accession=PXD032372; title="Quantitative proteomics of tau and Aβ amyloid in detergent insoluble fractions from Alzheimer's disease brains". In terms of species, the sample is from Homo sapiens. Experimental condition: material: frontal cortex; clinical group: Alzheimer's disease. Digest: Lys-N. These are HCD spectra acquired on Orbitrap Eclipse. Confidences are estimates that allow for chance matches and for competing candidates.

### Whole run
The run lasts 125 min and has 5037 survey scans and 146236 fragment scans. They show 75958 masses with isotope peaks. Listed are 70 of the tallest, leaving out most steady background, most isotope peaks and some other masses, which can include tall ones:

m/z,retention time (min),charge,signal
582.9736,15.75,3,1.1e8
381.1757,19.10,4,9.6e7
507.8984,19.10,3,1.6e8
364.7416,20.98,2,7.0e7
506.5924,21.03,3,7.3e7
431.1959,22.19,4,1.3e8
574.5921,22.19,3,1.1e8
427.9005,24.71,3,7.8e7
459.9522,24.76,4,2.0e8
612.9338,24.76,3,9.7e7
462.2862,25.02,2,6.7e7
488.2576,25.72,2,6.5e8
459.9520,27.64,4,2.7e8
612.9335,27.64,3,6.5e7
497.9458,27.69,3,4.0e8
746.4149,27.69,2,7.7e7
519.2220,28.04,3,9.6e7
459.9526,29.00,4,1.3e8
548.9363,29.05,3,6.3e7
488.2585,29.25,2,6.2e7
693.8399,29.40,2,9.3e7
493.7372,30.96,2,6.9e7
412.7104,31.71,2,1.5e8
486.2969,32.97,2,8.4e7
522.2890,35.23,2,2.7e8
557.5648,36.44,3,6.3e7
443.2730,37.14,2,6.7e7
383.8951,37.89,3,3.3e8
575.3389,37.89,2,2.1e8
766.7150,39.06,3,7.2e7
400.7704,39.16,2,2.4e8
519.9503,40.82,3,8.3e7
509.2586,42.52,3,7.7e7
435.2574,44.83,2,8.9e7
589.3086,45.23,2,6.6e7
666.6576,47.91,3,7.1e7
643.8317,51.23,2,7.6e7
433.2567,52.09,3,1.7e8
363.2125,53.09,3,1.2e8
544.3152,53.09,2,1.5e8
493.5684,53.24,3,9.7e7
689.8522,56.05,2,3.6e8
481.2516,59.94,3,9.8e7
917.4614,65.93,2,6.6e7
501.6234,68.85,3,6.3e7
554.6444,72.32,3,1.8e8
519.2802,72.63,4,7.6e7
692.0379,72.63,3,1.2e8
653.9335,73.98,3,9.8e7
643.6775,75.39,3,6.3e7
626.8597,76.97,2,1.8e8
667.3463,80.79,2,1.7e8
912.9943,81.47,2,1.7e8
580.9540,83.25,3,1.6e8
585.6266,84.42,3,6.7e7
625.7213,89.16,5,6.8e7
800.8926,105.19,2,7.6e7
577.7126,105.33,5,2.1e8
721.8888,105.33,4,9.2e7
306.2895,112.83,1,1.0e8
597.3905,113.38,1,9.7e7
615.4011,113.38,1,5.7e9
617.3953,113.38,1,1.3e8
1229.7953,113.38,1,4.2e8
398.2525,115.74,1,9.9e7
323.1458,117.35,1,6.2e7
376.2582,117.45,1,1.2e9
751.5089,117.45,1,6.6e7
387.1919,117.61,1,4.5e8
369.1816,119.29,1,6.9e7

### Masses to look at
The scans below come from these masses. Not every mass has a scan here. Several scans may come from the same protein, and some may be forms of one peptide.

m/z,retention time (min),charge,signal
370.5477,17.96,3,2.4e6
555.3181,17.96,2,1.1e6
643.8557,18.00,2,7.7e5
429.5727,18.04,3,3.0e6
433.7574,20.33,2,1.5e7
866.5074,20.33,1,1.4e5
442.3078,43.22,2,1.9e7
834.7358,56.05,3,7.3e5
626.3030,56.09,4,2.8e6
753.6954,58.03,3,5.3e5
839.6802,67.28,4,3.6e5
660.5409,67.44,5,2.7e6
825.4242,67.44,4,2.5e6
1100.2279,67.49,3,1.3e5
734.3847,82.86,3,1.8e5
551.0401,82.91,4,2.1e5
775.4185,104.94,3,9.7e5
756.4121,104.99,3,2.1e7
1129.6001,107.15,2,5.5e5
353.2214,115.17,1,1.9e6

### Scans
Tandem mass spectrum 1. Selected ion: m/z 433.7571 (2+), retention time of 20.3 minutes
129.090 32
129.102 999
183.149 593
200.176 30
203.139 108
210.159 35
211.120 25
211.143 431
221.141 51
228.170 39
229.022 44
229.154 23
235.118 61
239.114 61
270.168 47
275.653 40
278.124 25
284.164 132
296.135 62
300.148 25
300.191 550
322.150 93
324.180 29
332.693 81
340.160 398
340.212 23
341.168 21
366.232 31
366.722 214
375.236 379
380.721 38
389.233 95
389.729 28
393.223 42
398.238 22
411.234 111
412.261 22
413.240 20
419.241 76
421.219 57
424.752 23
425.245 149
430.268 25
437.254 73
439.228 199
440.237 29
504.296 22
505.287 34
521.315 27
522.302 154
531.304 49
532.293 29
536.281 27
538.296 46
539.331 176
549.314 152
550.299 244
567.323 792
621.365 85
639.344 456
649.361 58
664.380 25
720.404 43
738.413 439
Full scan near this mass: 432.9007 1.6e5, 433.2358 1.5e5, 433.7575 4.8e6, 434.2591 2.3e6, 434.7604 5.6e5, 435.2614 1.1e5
Peptide candidates:
1) KVTTHPLA [confident, 99%]
From: Parkinson disease protein 7 (PARK7, Q99497)
Assignments: {"203.139": "y_2", "300.191": "y_3", "437.254": "y_4", "538.296": "y_5", "639.344": "y_6", "738.413": "y_7", "228.170": "b_2", "430.268": "b_4", "567.323": "b_5", "284.164": "b_5++", "664.380": "b_6", "332.693": "b_6++", "389.233": "b_7++", "419.241": "y_4-H2O", "720.404": "y_7-H2O", "210.159": "b_2-H2O", "211.143": "b_2-NH3", "413.240": "b_4-NH3", "549.314": "b_5-H2O", "550.299": "b_5-NH3", "275.653": "b_5-NH3++", "324.180": "b_6-NH3++", "380.721": "b_7-NH3++", "200.176": "a_2", "539.331": "a_5", "424.752": "precursor-H2O++", "425.245": "precursor-NH3++", "211.120": "TH-CO internal", "235.118": "HP internal", "239.114": "TH internal", "322.150": "TTH-H2O internal", "340.160": "TTH internal", "439.228": "VTTH internal"}

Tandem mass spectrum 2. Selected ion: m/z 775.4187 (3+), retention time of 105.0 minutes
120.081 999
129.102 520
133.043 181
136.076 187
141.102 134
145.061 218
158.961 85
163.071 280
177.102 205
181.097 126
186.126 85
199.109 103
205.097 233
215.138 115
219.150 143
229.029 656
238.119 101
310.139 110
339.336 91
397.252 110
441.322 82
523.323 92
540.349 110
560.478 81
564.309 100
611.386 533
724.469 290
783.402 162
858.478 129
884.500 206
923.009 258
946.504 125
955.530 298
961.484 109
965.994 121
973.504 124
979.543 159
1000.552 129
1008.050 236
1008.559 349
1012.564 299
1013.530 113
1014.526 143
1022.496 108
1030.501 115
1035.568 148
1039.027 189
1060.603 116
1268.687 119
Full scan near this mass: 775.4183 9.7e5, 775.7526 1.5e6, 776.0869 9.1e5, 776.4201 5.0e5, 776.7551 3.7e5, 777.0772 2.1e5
Peptide candidates:
1) [Carbamidomethyl]-KGLIAAIC[Carbamidomethyl]AGPTALLAHEIGFGS [doubtful, 35%]
2) K[Carbamidomethyl]GLIAAIC[Carbamidomethyl]AGPTALLAHEIGFGS [doubtful, 10%]
Positional isomers that this scan does not fully resolve.
From: Parkinson disease protein 7 (PARK7, Q99497), if the peptide is right
Assignments, taking the likeliest candidate: {"163.071": "y_2", "310.139": "y_3", "186.126": "b_1", "540.349": "b_5", "611.386": "b_6", "724.469": "b_7", "884.500": "b_8", "955.530": "b_9", "1012.564": "b_10", "858.478": "b_17++", "923.009": "b_18++", "979.543": "b_19++", "1008.050": "b_20++", "145.061": "y_2-H2O", "523.323": "b_5-NH3", "177.102": "GF-CO internal", "181.097": "PT-H2O internal", "199.109": "PT internal", "205.097": "GF internal", "120.081": "immonium F", "133.043": "immonium C(cam)", "1008.559": "b_20++ M+1"}

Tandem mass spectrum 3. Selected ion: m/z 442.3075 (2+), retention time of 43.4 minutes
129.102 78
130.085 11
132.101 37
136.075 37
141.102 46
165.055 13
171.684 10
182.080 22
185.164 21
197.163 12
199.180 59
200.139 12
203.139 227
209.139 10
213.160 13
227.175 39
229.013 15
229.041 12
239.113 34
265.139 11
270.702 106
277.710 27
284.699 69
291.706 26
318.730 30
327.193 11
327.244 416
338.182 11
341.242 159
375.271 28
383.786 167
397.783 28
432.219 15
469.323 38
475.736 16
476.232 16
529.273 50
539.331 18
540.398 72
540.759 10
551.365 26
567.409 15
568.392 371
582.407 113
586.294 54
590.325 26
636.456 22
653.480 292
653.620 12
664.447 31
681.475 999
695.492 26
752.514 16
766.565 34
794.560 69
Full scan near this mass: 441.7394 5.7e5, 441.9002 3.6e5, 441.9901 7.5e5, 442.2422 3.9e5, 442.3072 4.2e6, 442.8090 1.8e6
Peptide candidates:
1) KRALVILA [confident, 99%]
From: Parkinson disease protein 7 (PARK7, Q99497)
Assignments: {"203.139": "y_2", "469.323": "b_4", "568.392": "b_5", "284.699": "b_5++", "681.475": "b_6", "341.242": "b_6++", "794.560": "b_7", "397.783": "b_7++", "551.365": "b_5-NH3", "664.447": "b_6-NH3", "540.398": "a_5", "653.480": "a_6", "766.565": "a_7", "185.164": "LV-CO internal", "199.180": "IL-CO internal", "213.160": "LV internal", "227.175": "IL internal"}

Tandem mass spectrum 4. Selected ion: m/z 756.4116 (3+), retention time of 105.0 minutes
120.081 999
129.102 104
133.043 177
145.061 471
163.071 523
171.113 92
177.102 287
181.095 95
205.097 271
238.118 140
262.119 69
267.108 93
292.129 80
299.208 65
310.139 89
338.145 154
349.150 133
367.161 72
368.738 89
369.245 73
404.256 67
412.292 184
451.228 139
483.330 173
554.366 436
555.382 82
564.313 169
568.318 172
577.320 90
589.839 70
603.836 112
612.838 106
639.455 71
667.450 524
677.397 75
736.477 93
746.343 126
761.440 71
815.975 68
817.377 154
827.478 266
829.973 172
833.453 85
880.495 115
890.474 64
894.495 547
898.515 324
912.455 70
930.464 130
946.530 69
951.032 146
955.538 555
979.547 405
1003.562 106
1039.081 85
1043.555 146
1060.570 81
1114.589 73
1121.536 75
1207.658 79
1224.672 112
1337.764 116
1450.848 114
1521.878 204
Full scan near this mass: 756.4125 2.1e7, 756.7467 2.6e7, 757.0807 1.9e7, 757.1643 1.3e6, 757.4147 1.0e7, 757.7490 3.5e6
Peptide candidates:
1) KGLIAAIC[Carbamidomethyl]AGPTALLAHEIGFGS [confident, 99%]
From: Parkinson disease protein 7 (PARK7, Q99497)
Assignments: {"163.071": "y_2", "310.139": "y_3", "367.161": "y_4", "746.343": "y_7", "817.377": "y_8", "930.464": "y_9", "1043.555": "y_10", "1114.589": "y_11", "299.208": "b_3", "412.292": "b_4", "483.330": "b_5", "554.366": "b_6", "667.450": "b_7", "827.478": "b_8", "898.515": "b_9", "955.538": "b_10", "577.320": "b_12++", "1224.672": "b_13", "612.838": "b_13++", "1337.764": "b_14", "1450.848": "b_15", "1521.878": "b_16", "761.440": "b_16++", "829.973": "b_17++", "894.495": "b_18++", "951.032": "b_19++", "979.547": "b_20++", "145.061": "y_2-H2O", "292.129": "y_3-H2O", "349.150": "y_4-H2O", "912.455": "y_9-H2O", "880.495": "b_9-H2O", "568.318": "b_12-H2O++", "1207.658": "b_13-NH3", "603.836": "b_13-H2O++", "639.455": "a_7", "171.113": "GL internal", "177.102": "GF-CO internal", "205.097": "GF internal", "262.119": "GFG internal", "267.108": "HE internal", "338.145": "AHE internal", "451.228": "LAHE internal", "120.081": "immonium F", "133.043": "immonium C(cam)"}

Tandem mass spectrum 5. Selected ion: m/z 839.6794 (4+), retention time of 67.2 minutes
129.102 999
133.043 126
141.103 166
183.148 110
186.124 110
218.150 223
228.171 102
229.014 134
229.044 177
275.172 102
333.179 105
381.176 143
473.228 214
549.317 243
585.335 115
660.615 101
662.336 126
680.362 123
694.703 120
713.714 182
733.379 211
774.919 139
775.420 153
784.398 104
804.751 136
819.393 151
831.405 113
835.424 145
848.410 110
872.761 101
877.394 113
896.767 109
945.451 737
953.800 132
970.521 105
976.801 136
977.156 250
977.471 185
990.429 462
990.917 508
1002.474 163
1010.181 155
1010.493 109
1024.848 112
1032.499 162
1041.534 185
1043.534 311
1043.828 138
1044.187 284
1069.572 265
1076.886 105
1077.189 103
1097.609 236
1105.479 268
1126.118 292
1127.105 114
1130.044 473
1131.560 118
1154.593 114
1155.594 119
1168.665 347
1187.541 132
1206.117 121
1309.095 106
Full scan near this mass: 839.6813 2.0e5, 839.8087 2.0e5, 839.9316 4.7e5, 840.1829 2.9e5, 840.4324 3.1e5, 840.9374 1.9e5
Peptide candidates:
1) KVTVAGLAGK[Carbamidomethyl]DPVQC[Carbamidomethyl]SRDVVIC[Carbamidomethyl]PDASLEDAK [tentative, 40%]
2) KVTVAGLAGKD[Carbamidomethyl]PVQC[Carbamidomethyl]SRDVVIC[Carbamidomethyl]PDASLEDAK [doubtful, 15%]
3) K[Carbamidomethyl]VTVAGLAGKDPVQC[Carbamidomethyl]SRDVVIC[Carbamidomethyl]PDASLEDAK [doubtful, 10%]
Positional isomers that this scan does not fully resolve.
From: Parkinson disease protein 7 (PARK7, Q99497), if the peptide is right
Assignments, taking the likeliest candidate: {"218.150": "y_2", "333.179": "y_3", "662.336": "y_6", "733.379": "y_7", "848.410": "y_8", "945.451": "y_9", "473.228": "y_9++", "1105.479": "y_10", "1130.044": "y_20++", "1187.541": "y_21++", "872.761": "y_23+++", "976.801": "y_27+++", "1043.534": "y_29+++", "228.171": "b_2", "549.317": "b_11++", "970.521": "b_18++", "680.362": "b_19+++", "1069.572": "b_20++", "1126.118": "b_21++", "1206.117": "b_22++", "129.102": "y_1-H2O", "835.424": "precursor-NH3++++", "133.043": "immonium C(cam)"}

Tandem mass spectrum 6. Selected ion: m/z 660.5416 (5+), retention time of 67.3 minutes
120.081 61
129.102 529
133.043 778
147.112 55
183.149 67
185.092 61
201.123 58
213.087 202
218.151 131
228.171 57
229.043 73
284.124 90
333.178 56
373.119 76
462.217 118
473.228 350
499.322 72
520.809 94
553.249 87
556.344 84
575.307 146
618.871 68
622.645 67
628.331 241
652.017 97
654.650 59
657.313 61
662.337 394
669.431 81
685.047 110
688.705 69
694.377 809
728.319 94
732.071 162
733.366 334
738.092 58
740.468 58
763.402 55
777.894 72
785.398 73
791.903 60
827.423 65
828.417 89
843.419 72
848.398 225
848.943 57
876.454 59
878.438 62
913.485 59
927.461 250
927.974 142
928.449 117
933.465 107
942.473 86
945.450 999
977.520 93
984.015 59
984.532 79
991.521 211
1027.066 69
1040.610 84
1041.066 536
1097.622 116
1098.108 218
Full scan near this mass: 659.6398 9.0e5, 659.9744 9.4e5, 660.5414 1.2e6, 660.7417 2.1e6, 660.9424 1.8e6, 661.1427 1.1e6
Peptide candidates:
1) KVTVAGLAGKDPVQC[Carbamidomethyl]SRDVVIC[Carbamidomethyl]PDASLEDAK [confident, 99%]
From: Parkinson disease protein 7 (PARK7, Q99497)
Assignments: {"147.112": "y_1", "218.151": "y_2", "333.178": "y_3", "462.217": "y_4", "575.307": "y_5", "662.337": "y_6", "733.366": "y_7", "848.398": "y_8", "945.450": "y_9", "473.228": "y_9++", "553.249": "y_10++", "228.171": "b_2", "499.322": "b_5", "556.344": "b_6", "669.431": "b_7", "740.468": "b_8", "1040.610": "b_11", "520.809": "b_11++", "618.871": "b_13++", "628.331": "b_18+++", "991.521": "b_19++", "1041.066": "b_20++", "694.377": "b_20+++", "1097.622": "b_21++", "732.071": "b_21+++", "129.102": "y_1-H2O", "201.123": "y_2-NH3", "933.465": "b_18-NH3++", "185.092": "DP-CO internal", "213.087": "DP internal", "284.124": "PDA internal", "373.119": "C[Carbamidomethyl]PD internal", "133.043": "immonium C(cam)"}

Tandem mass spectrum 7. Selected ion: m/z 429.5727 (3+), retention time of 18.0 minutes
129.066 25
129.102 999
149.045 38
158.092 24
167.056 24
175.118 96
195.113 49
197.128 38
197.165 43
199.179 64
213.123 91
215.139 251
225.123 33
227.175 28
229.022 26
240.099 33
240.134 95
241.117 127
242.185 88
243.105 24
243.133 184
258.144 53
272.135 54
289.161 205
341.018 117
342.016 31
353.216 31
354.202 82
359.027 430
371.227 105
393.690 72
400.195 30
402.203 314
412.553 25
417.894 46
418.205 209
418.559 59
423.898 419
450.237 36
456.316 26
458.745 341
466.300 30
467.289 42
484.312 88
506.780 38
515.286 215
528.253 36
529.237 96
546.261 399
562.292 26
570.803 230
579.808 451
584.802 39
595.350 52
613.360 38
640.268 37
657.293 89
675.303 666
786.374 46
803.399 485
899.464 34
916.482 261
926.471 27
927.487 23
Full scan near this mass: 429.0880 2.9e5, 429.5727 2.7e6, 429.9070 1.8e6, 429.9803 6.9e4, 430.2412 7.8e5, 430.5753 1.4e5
Peptide candidates:
1) KEILKEQENR [confident, 99%]
From: Parkinson disease protein 7 (PARK7, Q99497)
Assignments: {"175.118": "y_1", "289.161": "y_2", "418.205": "y_3", "546.261": "y_4", "675.303": "y_5", "803.399": "y_6", "402.203": "y_6++", "916.482": "y_7", "458.745": "y_7++", "515.286": "y_8++", "579.808": "y_9++", "258.144": "b_2", "371.227": "b_3", "484.312": "b_4", "158.092": "y_1-NH3", "272.135": "y_2-NH3", "400.195": "y_3-H2O", "528.253": "y_4-H2O", "529.237": "y_4-NH3", "657.293": "y_5-H2O", "786.374": "y_6-NH3", "393.690": "y_6-NH3++", "570.803": "y_9-H2O++", "240.134": "b_2-H2O", "241.117": "b_2-NH3", "353.216": "b_3-H2O", "354.202": "b_3-NH3", "466.300": "b_4-H2O", "467.289": "b_4-NH3", "456.316": "a_4", "423.898": "precursor-NH3+++", "199.179": "IL-CO internal", "215.139": "EI-CO internal", "225.123": "EI-H2O internal", "227.175": "IL internal", "242.185": "LK internal", "243.133": "EI internal"}

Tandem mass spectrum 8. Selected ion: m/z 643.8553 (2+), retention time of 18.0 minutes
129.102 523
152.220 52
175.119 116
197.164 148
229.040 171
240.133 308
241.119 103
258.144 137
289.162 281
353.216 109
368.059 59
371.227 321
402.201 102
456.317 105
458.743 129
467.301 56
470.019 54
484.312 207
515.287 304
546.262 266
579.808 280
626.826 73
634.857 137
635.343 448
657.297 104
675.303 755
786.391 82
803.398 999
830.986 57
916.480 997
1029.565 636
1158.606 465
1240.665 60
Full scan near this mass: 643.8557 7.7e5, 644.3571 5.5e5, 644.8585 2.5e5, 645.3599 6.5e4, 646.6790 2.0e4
The same neutral mass as scan 7, at another charge and at about the same time. The peaks in common include scan 7's y_4, y_5, y_6, y_6++, y_7, y_7++, y_8++ and y_9++.
Peptide candidates:
1) KEILKEQENR [confident, 99%]
From: Parkinson disease protein 7 (PARK7, Q99497)
Assignments: {"175.119": "y_1", "289.162": "y_2", "546.262": "y_4", "675.303": "y_5", "803.398": "y_6", "402.201": "y_6++", "916.480": "y_7", "458.743": "y_7++", "1029.565": "y_8", "515.287": "y_8++", "1158.606": "y_9", "579.808": "y_9++", "258.144": "b_2", "371.227": "b_3", "484.312": "b_4", "657.297": "y_5-H2O", "240.133": "b_2-H2O", "241.119": "b_2-NH3", "353.216": "b_3-H2O", "456.317": "a_4", "634.857": "precursor-H2O++", "635.343": "precursor-NH3++"}

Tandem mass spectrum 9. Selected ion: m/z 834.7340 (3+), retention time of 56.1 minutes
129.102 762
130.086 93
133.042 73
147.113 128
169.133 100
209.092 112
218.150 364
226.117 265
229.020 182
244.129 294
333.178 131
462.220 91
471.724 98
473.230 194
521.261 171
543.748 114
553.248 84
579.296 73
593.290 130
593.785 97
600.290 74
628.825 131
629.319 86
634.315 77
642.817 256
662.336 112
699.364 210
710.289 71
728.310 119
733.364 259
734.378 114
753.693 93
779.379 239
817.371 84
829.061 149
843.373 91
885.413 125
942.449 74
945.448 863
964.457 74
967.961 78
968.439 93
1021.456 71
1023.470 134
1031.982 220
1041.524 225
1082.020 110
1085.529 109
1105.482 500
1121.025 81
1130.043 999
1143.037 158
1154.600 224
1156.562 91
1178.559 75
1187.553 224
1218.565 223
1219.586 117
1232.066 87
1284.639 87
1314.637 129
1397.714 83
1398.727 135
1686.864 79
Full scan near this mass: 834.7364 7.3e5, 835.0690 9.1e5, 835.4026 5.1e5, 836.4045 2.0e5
Against scan 6, the neutral mass is about 796.49 Da lighter. The peaks in common include scan 6's y_2, y_3, y_4, y_6, y_7, y_9, y_9++ and y_10++. Shifted by that mass, divided by the ion's charge: that scan's b_20++ to 642.817 (b_11++ here), b_21++ to 699.364 (b_12++ here).
Peptide candidates:
1) KDPVQC[Carbamidomethyl]SRDVVIC[Carbamidomethyl]PDASLEDAK [confident, 99%]
From: Parkinson disease protein 7 (PARK7, Q99497)
Assignments: {"147.113": "y_1", "218.150": "y_2", "333.178": "y_3", "462.220": "y_4", "662.336": "y_6", "733.364": "y_7", "945.448": "y_9", "473.230": "y_9++", "1105.482": "y_10", "553.248": "y_10++", "1218.565": "y_11", "967.961": "y_17++", "1031.982": "y_18++", "1130.043": "y_20++", "753.693": "y_20+++", "1187.553": "y_21++", "244.129": "b_2", "543.748": "b_9++", "593.290": "b_10++", "1284.639": "b_11", "642.817": "b_11++", "1397.714": "b_12", "699.364": "b_12++", "779.379": "b_13++", "885.413": "b_15++", "964.457": "b_17++", "1085.529": "b_19++", "1143.037": "b_20++", "1178.559": "b_21++", "129.102": "y_1-H2O", "130.086": "y_1-NH3", "1023.470": "y_18-NH3++", "1121.025": "y_20-H2O++", "226.117": "b_2-H2O", "634.315": "b_11-NH3++", "829.061": "precursor-NH3+++", "133.042": "immonium C(cam)", "1398.727": "b_12 M+1"}

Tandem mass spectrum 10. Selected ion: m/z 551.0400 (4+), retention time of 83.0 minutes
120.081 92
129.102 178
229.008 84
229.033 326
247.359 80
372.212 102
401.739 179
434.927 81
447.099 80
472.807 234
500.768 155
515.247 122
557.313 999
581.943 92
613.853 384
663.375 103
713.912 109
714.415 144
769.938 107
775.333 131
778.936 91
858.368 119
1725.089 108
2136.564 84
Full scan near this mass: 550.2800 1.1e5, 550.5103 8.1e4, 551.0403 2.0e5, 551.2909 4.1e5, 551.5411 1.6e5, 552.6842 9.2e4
Peptide candidates:
1) KGAEEMETVIPVDVMRRAGI [fairly confident, 90%]
From: Parkinson disease protein 7 (PARK7, Q99497)
Assignments: {"401.739": "y_7++", "557.313": "y_10++", "613.853": "y_11++", "713.912": "y_13++", "515.247": "b_5", "775.333": "b_7", "120.081": "b_3-H2O++", "858.368": "b_8-H2O", "714.415": "y_13++ M+1"}

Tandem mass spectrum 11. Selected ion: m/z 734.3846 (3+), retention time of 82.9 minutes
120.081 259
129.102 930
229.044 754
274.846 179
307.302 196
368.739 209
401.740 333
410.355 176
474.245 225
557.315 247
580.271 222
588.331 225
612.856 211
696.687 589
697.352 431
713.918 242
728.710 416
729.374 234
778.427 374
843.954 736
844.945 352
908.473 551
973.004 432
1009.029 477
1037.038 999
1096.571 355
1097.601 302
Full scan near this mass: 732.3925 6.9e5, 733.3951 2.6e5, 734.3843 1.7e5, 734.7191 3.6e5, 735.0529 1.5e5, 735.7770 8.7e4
The same neutral mass as scan 10, in a different charge state and at about the same time. Shared peaks include scan 10's y_7++, y_10++ and y_13++.
Peptide candidates:
1) KGAEEMETVIPVDVMRRAGI [fairly confident, 90%]
From: Parkinson disease protein 7 (PARK7, Q99497)
Assignments: {"401.740": "y_7++", "557.315": "y_10++", "713.918": "y_13++", "778.427": "y_14++", "843.954": "y_15++", "908.473": "y_16++", "973.004": "y_17++", "1037.038": "y_19++", "120.081": "b_3-H2O++", "728.710": "precursor-NH3+++"}

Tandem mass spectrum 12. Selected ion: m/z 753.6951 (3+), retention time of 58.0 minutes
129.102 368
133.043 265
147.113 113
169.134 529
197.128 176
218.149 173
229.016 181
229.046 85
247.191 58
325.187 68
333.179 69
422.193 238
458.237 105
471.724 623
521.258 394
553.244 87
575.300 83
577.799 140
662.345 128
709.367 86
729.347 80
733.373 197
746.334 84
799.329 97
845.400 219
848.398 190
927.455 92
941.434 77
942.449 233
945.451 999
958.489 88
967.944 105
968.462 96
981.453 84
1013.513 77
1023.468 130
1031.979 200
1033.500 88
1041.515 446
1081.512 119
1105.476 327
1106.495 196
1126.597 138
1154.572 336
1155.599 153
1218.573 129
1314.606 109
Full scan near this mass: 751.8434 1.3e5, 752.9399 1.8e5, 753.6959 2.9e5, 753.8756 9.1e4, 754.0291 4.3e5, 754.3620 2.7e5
Relative to scan 9, the neutral mass is about 243.12 Da lighter. The peaks in common include that scan's y_6, y_7, y_9, y_10, y_10++, y_11, y_17++ and y_18++. Shifted by that mass, divided by the ion's charge: that scan's b_9++ to 422.193 (b_7++ here), b_10++ to 471.724 (b_8++ here), b_11 to 1041.515 (b_9 here), b_11++ to 521.258 (b_9++ here), b_12++ to 577.799 (b_10++ here).
Peptide candidates:
1) PVQC[Carbamidomethyl]SRDVVIC[Carbamidomethyl]PDASLEDAK [confident, 99%]
From: Parkinson disease protein 7 (PARK7, Q99497)
Assignments: {"147.113": "y_1", "218.149": "y_2", "333.179": "y_3", "575.300": "y_5", "662.345": "y_6", "733.373": "y_7", "848.398": "y_8", "945.451": "y_9", "1105.476": "y_10", "553.244": "y_10++", "1218.573": "y_11", "967.944": "y_17++", "1031.979": "y_18++", "1081.512": "y_19++", "197.128": "b_2", "325.187": "b_3", "422.193": "b_7++", "942.449": "b_8", "471.724": "b_8++", "1041.515": "b_9", "521.258": "b_9++", "577.799": "b_10++", "1314.606": "b_11", "129.102": "y_1-H2O", "927.455": "y_9-H2O", "1023.468": "y_18-NH3++", "169.134": "a_2", "1013.513": "a_9", "458.237": "SRDV internal", "133.043": "immonium C(cam)"}

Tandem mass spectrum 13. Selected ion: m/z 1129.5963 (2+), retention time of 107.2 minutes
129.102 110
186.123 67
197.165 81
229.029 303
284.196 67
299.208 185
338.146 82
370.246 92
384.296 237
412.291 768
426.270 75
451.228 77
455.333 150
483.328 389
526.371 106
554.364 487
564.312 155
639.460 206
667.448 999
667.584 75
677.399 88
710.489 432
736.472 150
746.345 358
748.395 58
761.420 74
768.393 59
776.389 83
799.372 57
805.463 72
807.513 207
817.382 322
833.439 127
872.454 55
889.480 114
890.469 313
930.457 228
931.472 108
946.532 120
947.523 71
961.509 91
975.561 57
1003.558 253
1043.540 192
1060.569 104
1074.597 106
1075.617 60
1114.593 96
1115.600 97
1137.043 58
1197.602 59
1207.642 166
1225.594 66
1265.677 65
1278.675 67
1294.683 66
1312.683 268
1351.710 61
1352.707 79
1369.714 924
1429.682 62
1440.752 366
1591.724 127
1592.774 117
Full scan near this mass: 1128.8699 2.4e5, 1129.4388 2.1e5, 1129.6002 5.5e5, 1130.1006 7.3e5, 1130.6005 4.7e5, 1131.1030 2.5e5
Against scan 4, the neutral mass is about 9.03 Da lighter. The peaks in common include scan 4's b_4, b_5, b_6, b_7, y_7, y_8, y_9 and y_11. Shifted by that mass: that scan's b_9 to 889.480.
Peptide candidates:
1) KGLIAAIC[Trioxidation]AGPTALLAHEIGFGS [fairly confident, 90%]
From: Parkinson disease protein 7 (PARK7, Q99497)
Assignments: {"746.345": "y_7", "817.382": "y_8", "930.457": "y_9", "1114.593": "y_11", "1312.683": "y_13", "1369.714": "y_14", "1440.752": "y_15", "1591.724": "y_16", "186.123": "b_2", "299.208": "b_3", "412.291": "b_4", "483.328": "b_5", "554.364": "b_6", "667.448": "b_7", "889.480": "b_9", "1043.540": "b_11", "799.372": "y_8-H2O", "1294.683": "y_13-H2O", "1351.710": "y_14-H2O", "872.454": "b_9-NH3", "384.296": "a_4", "455.333": "a_5", "526.371": "a_6", "284.196": "GLI internal", "338.146": "AHE internal", "451.228": "LAHE internal", "1115.600": "y_11 M+1", "1352.707": "y_14-H2O M+1"}

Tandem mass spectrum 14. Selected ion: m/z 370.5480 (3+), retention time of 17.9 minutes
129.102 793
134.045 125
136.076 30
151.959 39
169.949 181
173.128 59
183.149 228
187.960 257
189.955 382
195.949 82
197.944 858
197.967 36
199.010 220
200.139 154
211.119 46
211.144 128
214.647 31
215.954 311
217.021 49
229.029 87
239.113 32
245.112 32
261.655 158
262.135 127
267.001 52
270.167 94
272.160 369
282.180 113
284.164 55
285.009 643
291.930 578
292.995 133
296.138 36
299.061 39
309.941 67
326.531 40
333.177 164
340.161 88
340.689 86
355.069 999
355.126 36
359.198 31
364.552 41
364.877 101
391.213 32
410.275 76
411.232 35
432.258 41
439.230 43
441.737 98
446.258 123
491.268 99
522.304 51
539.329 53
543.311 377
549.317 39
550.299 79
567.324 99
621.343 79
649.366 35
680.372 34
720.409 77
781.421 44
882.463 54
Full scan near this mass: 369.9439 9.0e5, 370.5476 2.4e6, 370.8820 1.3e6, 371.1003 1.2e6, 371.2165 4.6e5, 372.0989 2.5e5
Against scan 1, the neutral mass is about 243.12 Da heavier. Recurring here: that scan's b_5 and b_5++. Moved by the same mass: that scan's y_2 to 446.258 (y_4 here), y_3 to 543.311 (y_5 here), y_4 to 680.372 (y_6 here), y_5 to 781.421 (y_7 here), y_6 to 882.463 (y_8 here).
Peptide candidates:
1) KVTTHPLAKD [confident, 99%]
From: Parkinson disease protein 7 (PARK7, Q99497)
Assignments: {"134.045": "y_1", "262.135": "y_2", "333.177": "y_3", "446.258": "y_4", "543.311": "y_5", "272.160": "y_5++", "680.372": "y_6", "340.689": "y_6++", "781.421": "y_7", "391.213": "y_7++", "882.463": "y_8", "441.737": "y_8++", "491.268": "y_9++", "567.324": "b_5", "284.164": "b_5++", "245.112": "y_2-NH3", "211.144": "b_2-NH3", "549.317": "b_5-H2O", "550.299": "b_5-NH3", "539.329": "a_5", "364.877": "precursor-NH3+++", "282.180": "PLA internal", "340.161": "TTH internal", "410.275": "PLAK internal", "439.230": "VTTH internal"}

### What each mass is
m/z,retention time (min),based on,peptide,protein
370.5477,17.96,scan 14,KVTTHPLAKD,PARK7
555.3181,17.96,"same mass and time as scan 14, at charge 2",KVTTHPLAKD,PARK7
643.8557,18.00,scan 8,KEILKEQENR,PARK7
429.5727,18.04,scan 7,KEILKEQENR,PARK7
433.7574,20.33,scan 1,KVTTHPLA,PARK7
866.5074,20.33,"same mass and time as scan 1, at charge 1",KVTTHPLA,PARK7
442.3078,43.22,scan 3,KRALVILA,PARK7
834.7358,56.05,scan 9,KDPVQC[Carbamidomethyl]SRDVVIC[Carbamidomethyl]PDASLEDAK,PARK7
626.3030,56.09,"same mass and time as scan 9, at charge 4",KDPVQC[Carbamidomethyl]SRDVVIC[Carbamidomethyl]PDASLEDAK,PARK7
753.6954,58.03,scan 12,PVQC[Carbamidomethyl]SRDVVIC[Carbamidomethyl]PDASLEDAK,PARK7
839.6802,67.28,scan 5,KVTVAGLAGK[Carbamidomethyl]DPVQC[Carbamidomethyl]SRDVVIC[Carbamidomethyl]PDASLEDAK (only a guess),"PARK7, if the peptide is right"
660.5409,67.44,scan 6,KVTVAGLAGKDPVQC[Carbamidomethyl]SRDVVIC[Carbamidomethyl]PDASLEDAK,PARK7
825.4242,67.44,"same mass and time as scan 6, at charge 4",KVTVAGLAGKDPVQC[Carbamidomethyl]SRDVVIC[Carbamidomethyl]PDASLEDAK,PARK7
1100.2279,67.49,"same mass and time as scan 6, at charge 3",KVTVAGLAGKDPVQC[Carbamidomethyl]SRDVVIC[Carbamidomethyl]PDASLEDAK,PARK7
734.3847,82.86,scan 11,KGAEEMETVIPVDVMRRAGI,PARK7
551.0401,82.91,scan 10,KGAEEMETVIPVDVMRRAGI,PARK7
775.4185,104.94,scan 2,[Carbamidomethyl]-KGLIAAIC[Carbamidomethyl]AGPTALLAHEIGFGS (only a guess),"PARK7, if the peptide is right"
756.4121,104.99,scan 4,KGLIAAIC[Carbamidomethyl]AGPTALLAHEIGFGS,PARK7
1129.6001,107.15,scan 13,KGLIAAIC[Trioxidation]AGPTALLAHEIGFGS,PARK7
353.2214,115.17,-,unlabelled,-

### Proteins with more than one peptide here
- Scans 1, 3, 4, 6, 7, 8, 9, 10, 11, 12, 13 and 14: 9 peptides of Parkinson disease protein 7 (PARK7, Q99497). These scans cover residues 4-62 and 89-131 of its 189 residues. Scans 2 and 5 may belong here too.